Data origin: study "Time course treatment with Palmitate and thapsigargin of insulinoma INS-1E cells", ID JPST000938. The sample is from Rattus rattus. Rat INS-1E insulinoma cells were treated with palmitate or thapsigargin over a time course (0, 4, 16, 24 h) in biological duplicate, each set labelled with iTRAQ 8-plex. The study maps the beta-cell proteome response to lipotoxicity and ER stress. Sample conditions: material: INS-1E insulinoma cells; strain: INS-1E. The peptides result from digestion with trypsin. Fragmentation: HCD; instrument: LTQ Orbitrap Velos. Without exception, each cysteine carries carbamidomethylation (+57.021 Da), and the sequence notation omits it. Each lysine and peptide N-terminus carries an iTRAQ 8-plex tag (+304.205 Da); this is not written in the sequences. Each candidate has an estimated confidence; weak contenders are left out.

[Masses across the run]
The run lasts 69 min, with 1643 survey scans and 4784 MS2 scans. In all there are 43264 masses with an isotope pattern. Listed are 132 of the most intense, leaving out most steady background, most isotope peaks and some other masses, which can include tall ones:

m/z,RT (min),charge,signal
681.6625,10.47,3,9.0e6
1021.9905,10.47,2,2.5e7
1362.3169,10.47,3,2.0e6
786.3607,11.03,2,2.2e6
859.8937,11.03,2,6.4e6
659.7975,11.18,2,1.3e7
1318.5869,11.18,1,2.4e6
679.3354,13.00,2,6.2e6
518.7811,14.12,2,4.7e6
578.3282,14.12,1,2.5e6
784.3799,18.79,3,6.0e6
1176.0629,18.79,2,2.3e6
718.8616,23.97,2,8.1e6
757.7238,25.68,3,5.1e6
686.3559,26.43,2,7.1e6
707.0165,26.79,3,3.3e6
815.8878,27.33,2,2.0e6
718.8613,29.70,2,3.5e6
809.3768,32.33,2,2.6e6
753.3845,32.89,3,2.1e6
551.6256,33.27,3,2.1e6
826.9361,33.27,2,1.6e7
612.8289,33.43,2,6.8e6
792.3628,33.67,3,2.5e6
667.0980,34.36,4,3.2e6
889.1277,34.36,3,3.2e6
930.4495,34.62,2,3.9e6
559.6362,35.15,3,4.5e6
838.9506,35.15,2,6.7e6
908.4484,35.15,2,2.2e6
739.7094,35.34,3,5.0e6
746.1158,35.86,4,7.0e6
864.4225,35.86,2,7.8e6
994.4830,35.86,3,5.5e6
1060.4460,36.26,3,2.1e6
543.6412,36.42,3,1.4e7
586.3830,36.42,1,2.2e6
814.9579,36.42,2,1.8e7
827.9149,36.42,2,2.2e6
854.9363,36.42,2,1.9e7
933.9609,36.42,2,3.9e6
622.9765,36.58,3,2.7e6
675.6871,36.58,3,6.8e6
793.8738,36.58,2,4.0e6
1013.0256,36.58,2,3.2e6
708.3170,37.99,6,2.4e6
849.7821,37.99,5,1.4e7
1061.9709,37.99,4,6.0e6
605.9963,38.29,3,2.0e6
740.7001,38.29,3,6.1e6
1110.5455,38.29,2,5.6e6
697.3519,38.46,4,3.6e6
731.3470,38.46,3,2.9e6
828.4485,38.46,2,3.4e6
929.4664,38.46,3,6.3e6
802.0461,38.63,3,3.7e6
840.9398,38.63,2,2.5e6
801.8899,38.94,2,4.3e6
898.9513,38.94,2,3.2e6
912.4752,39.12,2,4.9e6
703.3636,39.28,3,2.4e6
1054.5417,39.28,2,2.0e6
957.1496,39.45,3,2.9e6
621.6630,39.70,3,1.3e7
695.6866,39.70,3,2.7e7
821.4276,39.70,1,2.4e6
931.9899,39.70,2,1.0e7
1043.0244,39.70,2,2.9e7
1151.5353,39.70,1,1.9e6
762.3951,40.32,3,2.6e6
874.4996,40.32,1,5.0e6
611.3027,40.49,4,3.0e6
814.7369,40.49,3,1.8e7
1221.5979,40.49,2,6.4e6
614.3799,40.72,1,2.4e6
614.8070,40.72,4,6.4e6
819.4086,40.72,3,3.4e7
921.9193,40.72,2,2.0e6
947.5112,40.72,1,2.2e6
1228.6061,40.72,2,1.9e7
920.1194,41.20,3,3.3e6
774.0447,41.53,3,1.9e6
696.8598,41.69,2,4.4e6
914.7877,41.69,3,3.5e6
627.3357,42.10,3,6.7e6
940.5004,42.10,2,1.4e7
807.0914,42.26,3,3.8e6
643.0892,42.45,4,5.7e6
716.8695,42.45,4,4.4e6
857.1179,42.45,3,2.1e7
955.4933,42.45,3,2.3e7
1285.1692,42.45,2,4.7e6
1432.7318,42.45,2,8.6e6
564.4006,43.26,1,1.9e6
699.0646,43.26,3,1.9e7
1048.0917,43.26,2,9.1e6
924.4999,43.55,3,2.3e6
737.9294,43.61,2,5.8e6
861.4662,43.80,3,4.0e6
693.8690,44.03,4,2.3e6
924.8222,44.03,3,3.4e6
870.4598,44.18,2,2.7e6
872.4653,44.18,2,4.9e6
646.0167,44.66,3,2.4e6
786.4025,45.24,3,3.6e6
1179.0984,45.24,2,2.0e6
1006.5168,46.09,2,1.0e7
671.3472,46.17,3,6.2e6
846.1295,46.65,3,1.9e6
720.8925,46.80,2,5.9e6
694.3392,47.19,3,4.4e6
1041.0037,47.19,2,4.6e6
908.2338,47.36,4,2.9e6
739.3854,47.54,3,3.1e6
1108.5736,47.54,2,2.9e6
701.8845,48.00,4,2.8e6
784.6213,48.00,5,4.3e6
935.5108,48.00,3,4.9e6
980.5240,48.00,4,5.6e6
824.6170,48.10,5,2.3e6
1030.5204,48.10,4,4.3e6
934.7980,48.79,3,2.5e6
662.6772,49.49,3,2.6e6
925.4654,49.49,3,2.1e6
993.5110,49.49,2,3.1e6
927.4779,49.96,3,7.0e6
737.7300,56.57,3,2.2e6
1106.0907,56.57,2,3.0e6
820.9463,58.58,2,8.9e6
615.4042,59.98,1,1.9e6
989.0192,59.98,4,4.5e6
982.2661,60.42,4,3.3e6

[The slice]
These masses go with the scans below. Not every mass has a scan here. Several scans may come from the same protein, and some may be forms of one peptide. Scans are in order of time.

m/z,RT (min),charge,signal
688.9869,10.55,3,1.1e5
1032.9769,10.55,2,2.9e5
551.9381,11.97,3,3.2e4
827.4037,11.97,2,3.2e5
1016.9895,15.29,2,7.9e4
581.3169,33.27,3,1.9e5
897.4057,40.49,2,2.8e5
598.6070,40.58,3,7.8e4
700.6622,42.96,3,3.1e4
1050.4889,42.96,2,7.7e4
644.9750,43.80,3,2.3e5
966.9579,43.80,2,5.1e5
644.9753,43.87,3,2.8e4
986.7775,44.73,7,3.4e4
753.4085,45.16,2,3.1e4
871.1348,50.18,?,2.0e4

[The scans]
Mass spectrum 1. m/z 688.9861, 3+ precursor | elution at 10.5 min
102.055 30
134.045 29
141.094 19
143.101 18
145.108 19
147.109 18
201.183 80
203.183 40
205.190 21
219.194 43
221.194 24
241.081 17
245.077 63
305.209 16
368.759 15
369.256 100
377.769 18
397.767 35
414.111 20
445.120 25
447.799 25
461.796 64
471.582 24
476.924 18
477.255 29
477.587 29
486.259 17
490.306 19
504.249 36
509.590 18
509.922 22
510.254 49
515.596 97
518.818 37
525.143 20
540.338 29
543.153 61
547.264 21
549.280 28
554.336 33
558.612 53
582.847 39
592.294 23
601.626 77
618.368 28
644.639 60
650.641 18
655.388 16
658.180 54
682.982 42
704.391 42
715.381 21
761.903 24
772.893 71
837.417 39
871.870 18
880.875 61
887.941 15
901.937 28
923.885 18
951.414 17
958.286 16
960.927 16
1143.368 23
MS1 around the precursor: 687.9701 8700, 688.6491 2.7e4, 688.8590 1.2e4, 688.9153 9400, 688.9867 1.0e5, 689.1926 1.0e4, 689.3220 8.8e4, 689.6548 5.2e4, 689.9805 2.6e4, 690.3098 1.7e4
Putative IDs:
1. KGQGGAGAGDDEEED with a sodium ion in place of a proton (+21.982 Da) (unlocalised) (very likely)
What each peak is: 102.055 -> E immonium, 134.045 -> y1, 245.077 -> y2-H2O, 305.209 -> cleaved tag, 369.256 -> b1(2+), 397.767 -> b2(2+), 461.796 -> b3(2+), 490.306 -> b4(2+), 518.818 -> b5(2+), 525.143 -> y4-H2O, 543.153 -> y4, 554.336 -> b6(2+), 582.847 -> b7(2+), 618.368 -> b8(2+), 658.180 -> y5, 682.982 -> parent-H2O(3+), 704.391 -> b10(2+), 761.903 -> b11(2+), 837.417 -> b12(2+), 901.937 -> b13(2+), 958.286 -> y9, 1143.368 -> y12

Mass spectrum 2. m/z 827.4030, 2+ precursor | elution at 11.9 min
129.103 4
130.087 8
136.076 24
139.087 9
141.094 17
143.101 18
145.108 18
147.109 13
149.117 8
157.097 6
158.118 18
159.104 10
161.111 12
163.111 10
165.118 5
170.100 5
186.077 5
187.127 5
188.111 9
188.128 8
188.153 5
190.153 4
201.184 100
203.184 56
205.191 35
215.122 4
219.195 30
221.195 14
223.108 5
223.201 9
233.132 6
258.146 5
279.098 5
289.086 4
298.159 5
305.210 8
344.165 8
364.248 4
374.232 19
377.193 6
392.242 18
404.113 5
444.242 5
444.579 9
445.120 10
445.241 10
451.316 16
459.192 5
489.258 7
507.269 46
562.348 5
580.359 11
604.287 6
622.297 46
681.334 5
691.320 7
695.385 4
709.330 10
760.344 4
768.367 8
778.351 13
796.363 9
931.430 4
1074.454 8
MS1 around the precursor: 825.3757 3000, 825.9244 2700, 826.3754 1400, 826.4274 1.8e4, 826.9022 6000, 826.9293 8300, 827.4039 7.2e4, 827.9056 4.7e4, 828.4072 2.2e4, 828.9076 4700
Putative IDs:
1. SDDSSYDEK (near certain)
What each peak is: 136.076 -> Y immonium, 305.210 -> cleaved tag, 364.248 -> a1, 392.242 -> b1, 451.316 -> y1, 489.258 -> b2-H2O, 507.269 -> b2, 562.348 -> y2-H2O, 580.359 -> y2, 604.287 -> b3-H2O, 622.297 -> b3, 681.334 -> a4, 691.320 -> b4-H2O, 695.385 -> y3, 709.330 -> b4, 768.367 -> a5, 778.351 -> b5-H2O, 796.363 -> b5, 1074.454 -> b7

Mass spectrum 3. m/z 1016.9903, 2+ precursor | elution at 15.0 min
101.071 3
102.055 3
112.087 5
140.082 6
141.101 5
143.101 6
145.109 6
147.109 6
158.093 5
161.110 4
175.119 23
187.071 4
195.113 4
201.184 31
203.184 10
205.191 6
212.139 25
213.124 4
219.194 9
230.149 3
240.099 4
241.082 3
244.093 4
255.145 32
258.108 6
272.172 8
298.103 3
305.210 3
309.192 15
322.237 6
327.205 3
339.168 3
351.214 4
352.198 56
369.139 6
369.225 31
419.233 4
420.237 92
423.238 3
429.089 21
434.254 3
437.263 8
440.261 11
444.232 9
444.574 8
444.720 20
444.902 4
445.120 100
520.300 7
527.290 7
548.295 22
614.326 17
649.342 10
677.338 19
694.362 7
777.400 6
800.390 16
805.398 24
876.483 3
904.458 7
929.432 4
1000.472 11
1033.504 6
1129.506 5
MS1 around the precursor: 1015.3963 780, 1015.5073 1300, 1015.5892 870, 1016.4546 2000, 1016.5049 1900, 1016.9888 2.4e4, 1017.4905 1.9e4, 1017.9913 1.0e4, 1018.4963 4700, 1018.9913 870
Putative IDs:
1. DQEQVEAEGESSAPPR (near certain)
What each peak is: 101.071 -> Q immonium, 102.055 -> E immonium, 112.087 -> R-NH3 immonium, 158.093 -> y1-NH3, 175.119 -> y1, 187.071 -> EG internal, 195.113 -> PP internal, 240.099 -> QE-H2O internal, 255.145 -> y2-NH3, 258.108 -> QE internal, 272.172 -> y2, 305.210 -> cleaved tag, 351.214 -> y3-H2O, 352.198 -> y3-NH3, 369.225 -> y3, 420.237 -> b1, 423.238 -> y4-NH3, 440.261 -> y4, 520.300 -> a2, 527.290 -> y5, 548.295 -> b2, 614.326 -> y6, 649.342 -> a3, 677.338 -> b3, 777.400 -> a4, 800.390 -> y8, 805.398 -> b4, 876.483 -> a5, 904.458 -> b5, 929.432 -> y9, 1000.472 -> y10, 1033.504 -> b6, 1129.506 -> y11

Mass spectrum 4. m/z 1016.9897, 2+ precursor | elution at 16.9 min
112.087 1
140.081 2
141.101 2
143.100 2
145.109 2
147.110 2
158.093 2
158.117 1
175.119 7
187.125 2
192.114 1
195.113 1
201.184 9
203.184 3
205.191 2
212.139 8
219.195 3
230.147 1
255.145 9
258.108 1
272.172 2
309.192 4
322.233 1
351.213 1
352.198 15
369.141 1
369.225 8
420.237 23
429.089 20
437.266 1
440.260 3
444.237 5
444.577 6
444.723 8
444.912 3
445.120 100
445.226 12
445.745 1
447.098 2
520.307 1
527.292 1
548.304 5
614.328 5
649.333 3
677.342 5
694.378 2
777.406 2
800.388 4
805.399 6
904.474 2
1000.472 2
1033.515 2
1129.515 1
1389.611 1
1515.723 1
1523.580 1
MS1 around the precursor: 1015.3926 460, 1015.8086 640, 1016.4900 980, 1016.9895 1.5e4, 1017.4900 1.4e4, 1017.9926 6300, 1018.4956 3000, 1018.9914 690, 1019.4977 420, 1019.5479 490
Same precursor as scan 3, but 2 min later. The peaks in common include that scan's y2, y3, y4, y5, y6, y8, y10 and y11.
Putative IDs:
1. DQEQVEAEGESSAPPR (near certain)
What each peak is: 112.087 -> R-NH3 immonium, 158.093 -> y1-NH3, 175.119 -> y1, 255.145 -> y2-NH3, 258.108 -> AEG internal, 272.172 -> y2, 351.213 -> y3-H2O, 352.198 -> y3-NH3, 369.225 -> y3, 420.237 -> b1, 440.260 -> y4, 520.307 -> a2, 527.292 -> y5, 548.304 -> b2, 614.328 -> y6, 677.342 -> b3, 777.406 -> a4, 800.388 -> y8, 805.399 -> b4, 904.474 -> b5, 1000.472 -> y10, 1033.515 -> b6, 1129.515 -> y11

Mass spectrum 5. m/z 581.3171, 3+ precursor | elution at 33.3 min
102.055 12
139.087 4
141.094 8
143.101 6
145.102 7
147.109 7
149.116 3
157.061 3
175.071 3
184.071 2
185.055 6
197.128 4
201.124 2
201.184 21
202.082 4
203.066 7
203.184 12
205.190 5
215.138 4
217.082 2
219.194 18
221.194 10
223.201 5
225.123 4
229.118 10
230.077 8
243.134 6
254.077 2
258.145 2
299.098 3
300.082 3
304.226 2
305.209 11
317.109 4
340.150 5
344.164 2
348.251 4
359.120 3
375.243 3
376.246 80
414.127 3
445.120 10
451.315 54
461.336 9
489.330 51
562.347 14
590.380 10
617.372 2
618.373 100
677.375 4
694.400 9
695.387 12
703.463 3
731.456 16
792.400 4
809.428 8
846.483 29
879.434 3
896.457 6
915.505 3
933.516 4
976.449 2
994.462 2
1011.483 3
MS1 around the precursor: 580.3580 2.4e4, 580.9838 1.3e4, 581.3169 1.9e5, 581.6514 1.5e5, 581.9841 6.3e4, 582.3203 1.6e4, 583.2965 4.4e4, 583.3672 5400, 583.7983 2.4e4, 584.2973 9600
Putative IDs:
1. ALELDSN[Deamidated]NEK (toss-up)
2. ALELDSNN[Deamidated]EK (toss-up)
Too few site-determining ions to place the modification firmly.
What each peak is, taking the likeliest candidate: 102.055 -> E immonium, 175.071 -> DS-CO internal, 185.055 -> DS-H2O internal, 201.124 -> LD-CO internal, 202.082 -> N[Deamidated]N-CO internal, 203.066 -> DS internal, 215.138 -> LE-CO internal, 225.123 -> LE-H2O internal, 229.118 -> LD internal, 230.077 -> N[Deamidated]N internal, 243.134 -> LE internal, 299.098 -> SN[Deamidated]N-H2O internal, 305.209 -> cleaved tag, 317.109 -> SN[Deamidated]N internal, 348.251 -> a1, 359.120 -> N[Deamidated]NE internal, 376.246 -> b1, 451.315 -> y1, 461.336 -> a2, 489.330 -> b2, 562.347 -> y2-H2O, 590.380 -> a3, 618.373 -> b3, 677.375 -> y3-NH3, 694.400 -> y3, 703.463 -> a4, 731.456 -> b4, 792.400 -> y4-NH3, 809.428 -> y4, 846.483 -> b5, 879.434 -> y5-NH3, 896.457 -> y5, 915.505 -> b6-H2O, 933.516 -> b6, 994.462 -> y6-NH3, 1011.483 -> y6

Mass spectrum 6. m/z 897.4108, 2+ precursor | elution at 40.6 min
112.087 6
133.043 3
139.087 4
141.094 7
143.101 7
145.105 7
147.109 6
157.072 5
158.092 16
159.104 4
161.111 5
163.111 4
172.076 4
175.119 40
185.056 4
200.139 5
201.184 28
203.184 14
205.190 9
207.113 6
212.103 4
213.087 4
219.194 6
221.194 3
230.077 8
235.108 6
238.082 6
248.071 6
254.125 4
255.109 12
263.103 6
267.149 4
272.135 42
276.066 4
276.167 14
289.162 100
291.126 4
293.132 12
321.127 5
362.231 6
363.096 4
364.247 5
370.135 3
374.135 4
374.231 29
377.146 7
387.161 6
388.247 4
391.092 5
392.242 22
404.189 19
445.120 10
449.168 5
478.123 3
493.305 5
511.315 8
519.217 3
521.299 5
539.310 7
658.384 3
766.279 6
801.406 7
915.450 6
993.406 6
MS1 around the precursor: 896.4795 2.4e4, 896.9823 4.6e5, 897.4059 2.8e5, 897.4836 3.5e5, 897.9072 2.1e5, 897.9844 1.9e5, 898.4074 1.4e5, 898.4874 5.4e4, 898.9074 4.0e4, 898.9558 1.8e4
Putative IDs:
1. SFFDNISCDDNR (near certain)
What each peak is: 112.087 -> R-NH3 immonium, 133.043 -> C(cam) immonium, 158.092 -> y1-NH3, 175.119 -> y1, 230.077 -> DN internal, 235.108 -> FD-CO internal, 248.071 -> SC internal, 263.103 -> FD internal, 272.135 -> y2-NH3, 276.066 -> CD internal, 289.162 -> y2, 363.096 -> SCD internal, 364.247 -> a1, 377.146 -> FDN internal, 387.161 -> y3-NH3, 391.092 -> CDD internal, 392.242 -> b1, 404.189 -> y3, 478.123 -> SCDD internal, 511.315 -> a2, 519.217 -> y4, 521.299 -> b2-H2O, 539.310 -> b2, 658.384 -> a3, 766.279 -> y6, 801.406 -> b4, 915.450 -> b5, 993.406 -> y8

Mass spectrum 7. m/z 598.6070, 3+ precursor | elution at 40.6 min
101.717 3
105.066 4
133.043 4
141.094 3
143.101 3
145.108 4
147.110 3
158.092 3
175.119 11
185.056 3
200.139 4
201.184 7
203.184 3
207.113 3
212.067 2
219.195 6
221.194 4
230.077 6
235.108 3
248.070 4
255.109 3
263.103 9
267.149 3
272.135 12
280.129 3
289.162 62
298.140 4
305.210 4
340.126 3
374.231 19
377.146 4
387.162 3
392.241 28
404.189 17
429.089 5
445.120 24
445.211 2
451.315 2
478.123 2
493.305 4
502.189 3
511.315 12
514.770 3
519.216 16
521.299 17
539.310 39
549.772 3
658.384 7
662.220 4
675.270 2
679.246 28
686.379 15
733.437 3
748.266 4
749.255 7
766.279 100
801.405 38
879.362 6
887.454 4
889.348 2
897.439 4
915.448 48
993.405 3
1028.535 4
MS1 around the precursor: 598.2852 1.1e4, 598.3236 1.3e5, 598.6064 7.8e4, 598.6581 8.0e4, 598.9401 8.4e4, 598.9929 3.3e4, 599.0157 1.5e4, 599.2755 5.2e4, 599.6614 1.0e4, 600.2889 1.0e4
Same neutral mass as scan 6, at another charge and at about the same time. Shared peaks include that scan's b4, b5, y1, y2, y3, y4, y6 and y8.
Putative IDs:
1. SFFDNISCDDNR (near certain)
What each peak is: 133.043 -> C(cam) immonium, 158.092 -> y1-NH3, 175.119 -> y1, 230.077 -> DN internal, 235.108 -> FD-CO internal, 248.070 -> SC internal, 263.103 -> FD internal, 272.135 -> y2-NH3, 289.162 -> y2, 305.210 -> cleaved tag, 340.126 -> y5(2+), 377.146 -> FDN internal, 387.162 -> y3-NH3, 392.241 -> b1, 404.189 -> y3, 478.123 -> SCDD internal, 502.189 -> y4-NH3, 511.315 -> a2, 519.216 -> y4, 521.299 -> b2-H2O, 539.310 -> b2, 658.384 -> a3, 662.220 -> y5-NH3, 679.246 -> y5, 686.379 -> b3, 748.266 -> y6-H2O, 749.255 -> y6-NH3, 766.279 -> y6, 801.405 -> b4, 879.362 -> y7, 887.454 -> a5, 897.439 -> b5-H2O, 915.448 -> b5, 993.405 -> y8, 1028.535 -> b6

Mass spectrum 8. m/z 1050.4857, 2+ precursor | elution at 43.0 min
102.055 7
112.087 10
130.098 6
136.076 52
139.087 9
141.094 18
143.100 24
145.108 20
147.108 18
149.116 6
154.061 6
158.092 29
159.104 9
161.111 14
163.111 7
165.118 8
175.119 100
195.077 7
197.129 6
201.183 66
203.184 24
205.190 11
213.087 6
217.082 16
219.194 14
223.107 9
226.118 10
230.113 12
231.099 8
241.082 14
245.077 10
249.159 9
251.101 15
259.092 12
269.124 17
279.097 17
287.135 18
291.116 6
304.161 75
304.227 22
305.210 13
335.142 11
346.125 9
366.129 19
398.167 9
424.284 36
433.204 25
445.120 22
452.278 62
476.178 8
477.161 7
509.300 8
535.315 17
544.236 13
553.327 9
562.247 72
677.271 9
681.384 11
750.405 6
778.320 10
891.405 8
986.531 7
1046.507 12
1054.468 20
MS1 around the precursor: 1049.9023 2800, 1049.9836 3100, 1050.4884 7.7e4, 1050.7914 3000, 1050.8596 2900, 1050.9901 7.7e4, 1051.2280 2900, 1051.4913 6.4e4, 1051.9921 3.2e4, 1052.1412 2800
Putative IDs:
1. FTQSYDYLTDEEER (near certain)
What each peak is: 102.055 -> E immonium, 112.087 -> R-NH3 immonium, 136.076 -> Y immonium, 158.092 -> y1-NH3, 175.119 -> y1, 217.082 -> TD internal, 223.107 -> SY-CO internal, 230.113 -> TQ internal, 231.099 -> EE-CO internal, 241.082 -> EE-H2O internal, 245.077 -> DE internal, 251.101 -> SY internal, 259.092 -> EE internal, 279.097 -> YD internal, 287.135 -> y2-NH3, 304.161 -> y2, 305.210 -> cleaved tag, 346.125 -> TDE internal, 366.129 -> SYD internal, 424.284 -> a1, 433.204 -> y3, 452.278 -> b1, 535.315 -> b2-H2O, 544.236 -> y4-H2O, 553.327 -> b2, 562.247 -> y4, 677.271 -> y5, 681.384 -> b3, 750.405 -> b4-H2O, 778.320 -> y6, 891.405 -> y7, 1046.507 -> b6, 1054.468 -> y8

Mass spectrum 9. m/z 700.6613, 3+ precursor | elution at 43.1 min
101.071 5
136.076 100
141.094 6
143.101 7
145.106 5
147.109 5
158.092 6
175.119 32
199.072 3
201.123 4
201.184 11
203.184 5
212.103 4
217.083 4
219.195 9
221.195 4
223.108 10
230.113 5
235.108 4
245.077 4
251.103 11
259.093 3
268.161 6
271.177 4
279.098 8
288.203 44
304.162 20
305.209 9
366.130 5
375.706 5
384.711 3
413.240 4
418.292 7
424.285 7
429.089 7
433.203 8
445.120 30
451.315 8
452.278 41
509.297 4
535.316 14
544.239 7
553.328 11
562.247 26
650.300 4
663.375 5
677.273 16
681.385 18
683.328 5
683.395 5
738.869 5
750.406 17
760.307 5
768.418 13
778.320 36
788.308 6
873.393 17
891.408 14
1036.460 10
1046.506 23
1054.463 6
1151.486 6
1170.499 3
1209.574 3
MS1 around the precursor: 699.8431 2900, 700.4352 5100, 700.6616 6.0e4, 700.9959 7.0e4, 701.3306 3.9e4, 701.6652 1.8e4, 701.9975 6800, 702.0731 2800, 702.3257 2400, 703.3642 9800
Same neutral mass as scan 8, in a different charge state and at about the same time. The peaks in common include that scan's y1, y2, y3, y4, y5, y6, y7 and y8.
Putative IDs:
1. FTQSYDYLTDEEER (near certain)
What each peak is: 101.071 -> Q immonium, 136.076 -> Y immonium, 158.092 -> y1-NH3, 175.119 -> y1, 199.072 -> TD-H2O internal, 212.103 -> TQ-H2O internal, 217.083 -> TD internal, 223.108 -> SY-CO internal, 230.113 -> TQ internal, 245.077 -> DE internal, 251.103 -> SY internal, 259.093 -> EE internal, 279.098 -> YD internal, 304.162 -> y2, 305.209 -> cleaved tag, 366.130 -> SYD internal, 424.285 -> a1, 433.203 -> y3, 452.278 -> b1, 535.316 -> b2-H2O, 544.239 -> y4-H2O, 553.328 -> b2, 562.247 -> y4, 663.375 -> b3-H2O, 677.273 -> y5, 681.385 -> b3, 750.406 -> b4-H2O, 760.307 -> y6-H2O, 768.418 -> b4, 778.320 -> y6, 873.393 -> y7-H2O, 891.408 -> y7, 1036.460 -> y8-H2O, 1046.506 -> b6, 1054.463 -> y8, 1151.486 -> y9-H2O, 1209.574 -> b7

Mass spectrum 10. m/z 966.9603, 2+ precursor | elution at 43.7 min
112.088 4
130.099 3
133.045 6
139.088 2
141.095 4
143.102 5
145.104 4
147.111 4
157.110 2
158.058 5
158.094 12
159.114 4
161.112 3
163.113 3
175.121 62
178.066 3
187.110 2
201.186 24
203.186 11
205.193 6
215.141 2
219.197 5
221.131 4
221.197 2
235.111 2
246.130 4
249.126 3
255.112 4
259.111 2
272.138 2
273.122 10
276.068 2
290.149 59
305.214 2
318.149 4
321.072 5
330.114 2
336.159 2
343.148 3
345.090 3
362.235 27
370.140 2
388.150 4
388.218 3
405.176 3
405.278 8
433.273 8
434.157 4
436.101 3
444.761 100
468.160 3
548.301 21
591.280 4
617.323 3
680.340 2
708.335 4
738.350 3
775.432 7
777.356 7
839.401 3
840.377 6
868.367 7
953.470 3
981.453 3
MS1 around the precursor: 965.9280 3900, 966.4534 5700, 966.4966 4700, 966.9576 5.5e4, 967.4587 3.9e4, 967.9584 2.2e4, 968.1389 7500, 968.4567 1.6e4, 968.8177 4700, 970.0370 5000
Putative IDs:
1. GADCCLLTFSVDDR (near certain)
What each peak is: 112.088 -> R-NH3 immonium, 133.045 -> C(cam) immonium, 157.110 -> y1-H2O, 158.094 -> y1-NH3, 159.114 -> SV-CO internal, 175.121 -> y1, 187.110 -> SV internal, 215.141 -> LT internal, 221.131 -> TF-CO internal, 235.111 -> FS internal, 249.126 -> TF internal, 272.138 -> y2-H2O, 273.122 -> y2-NH3, 276.068 -> DC internal, 290.149 -> y2, 305.214 -> cleaved tag, 318.149 -> TFS-H2O internal, 321.072 -> CC internal, 336.159 -> TFS internal, 362.235 -> b1, 388.150 -> y3-NH3, 405.176 -> y3, 405.278 -> a2, 433.273 -> b2, 434.157 -> CCL internal, 436.101 -> DCC internal, 548.301 -> b3, 591.280 -> y5, 680.340 -> a4, 708.335 -> b4, 738.350 -> y6, 777.356 -> y13-H2O(2+), 839.401 -> y7, 840.377 -> a5, 868.367 -> b5, 953.470 -> a6, 981.453 -> b6

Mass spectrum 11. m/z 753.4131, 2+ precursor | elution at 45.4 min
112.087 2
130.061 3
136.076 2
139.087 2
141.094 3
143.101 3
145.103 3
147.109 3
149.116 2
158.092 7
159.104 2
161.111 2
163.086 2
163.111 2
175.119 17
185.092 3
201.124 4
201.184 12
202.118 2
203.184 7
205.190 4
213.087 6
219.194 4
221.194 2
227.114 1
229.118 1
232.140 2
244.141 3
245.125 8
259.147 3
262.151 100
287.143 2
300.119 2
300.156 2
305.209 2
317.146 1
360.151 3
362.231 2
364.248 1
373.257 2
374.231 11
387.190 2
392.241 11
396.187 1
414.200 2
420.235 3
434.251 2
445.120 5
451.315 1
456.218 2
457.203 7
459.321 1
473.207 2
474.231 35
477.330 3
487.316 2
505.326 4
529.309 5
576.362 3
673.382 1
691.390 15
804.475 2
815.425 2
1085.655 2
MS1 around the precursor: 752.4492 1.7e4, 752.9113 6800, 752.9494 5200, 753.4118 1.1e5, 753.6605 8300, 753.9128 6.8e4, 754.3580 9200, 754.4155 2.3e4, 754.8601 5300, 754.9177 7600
Putative IDs:
1. SLADILDPDSR (very likely)
What each peak is: 112.087 -> R-NH3 immonium, 158.092 -> y1-NH3, 175.119 -> y1, 185.092 -> DP-CO internal, 201.124 -> DI-CO internal, 213.087 -> DP internal, 229.118 -> DI internal, 244.141 -> y2-H2O, 245.125 -> y2-NH3, 262.151 -> y2, 300.119 -> PDS internal, 300.156 -> LAD internal, 305.209 -> cleaved tag, 360.151 -> y3-NH3, 364.248 -> a1, 392.241 -> b1, 456.218 -> y4-H2O, 457.203 -> y4-NH3, 474.231 -> y4, 477.330 -> a2, 487.316 -> b2-H2O, 505.326 -> b2, 576.362 -> b3, 673.382 -> b4-H2O, 691.390 -> b4, 804.475 -> b5, 815.425 -> y7

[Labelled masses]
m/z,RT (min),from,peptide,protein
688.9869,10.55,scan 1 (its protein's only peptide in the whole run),KGQGGAGAGDDEEED with a sodium ion in place of a proton (+21.982 Da); the site is not settled,Rps9 (rests on one peptide)
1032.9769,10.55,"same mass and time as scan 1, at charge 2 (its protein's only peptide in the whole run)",KGQGGAGAGDDEEED with a sodium ion in place of a proton (+21.982 Da) (unlocalised),Rps9 (rests on one peptide)
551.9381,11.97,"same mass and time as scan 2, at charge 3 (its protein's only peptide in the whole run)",SDDSSYDEK,Sars1 (rests on one peptide)
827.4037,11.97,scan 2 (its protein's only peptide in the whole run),SDDSSYDEK,Sars1 (rests on one peptide)
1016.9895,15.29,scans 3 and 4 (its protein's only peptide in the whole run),DQEQVEAEGESSAPPR,Dda1 (rests on one peptide)
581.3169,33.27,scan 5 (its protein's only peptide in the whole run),ALELDSN[Deamidated]NEK (site uncertain),Fkbp4 (rests on one peptide)
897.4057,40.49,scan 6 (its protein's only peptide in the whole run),SFFDNISCDDNR,Lsm14a (rests on one peptide)
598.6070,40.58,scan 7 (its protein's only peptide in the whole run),SFFDNISCDDNR,Lsm14a (rests on one peptide)
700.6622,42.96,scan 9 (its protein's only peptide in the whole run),FTQSYDYLTDEEER,Rundc3a (rests on one peptide)
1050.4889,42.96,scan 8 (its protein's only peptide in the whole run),FTQSYDYLTDEEER,Rundc3a (rests on one peptide)
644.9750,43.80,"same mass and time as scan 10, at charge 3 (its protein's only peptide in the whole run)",GADCCLLTFSVDDR,Rab9b (rests on one peptide)
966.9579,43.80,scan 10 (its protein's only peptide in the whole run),GADCCLLTFSVDDR,Rab9b (rests on one peptide)
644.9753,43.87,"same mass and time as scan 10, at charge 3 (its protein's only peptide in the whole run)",GADCCLLTFSVDDR,Rab9b (rests on one peptide)
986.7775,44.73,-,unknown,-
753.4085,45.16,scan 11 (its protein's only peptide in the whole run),SLADILDPDSR,Shroom3 (rests on one peptide)
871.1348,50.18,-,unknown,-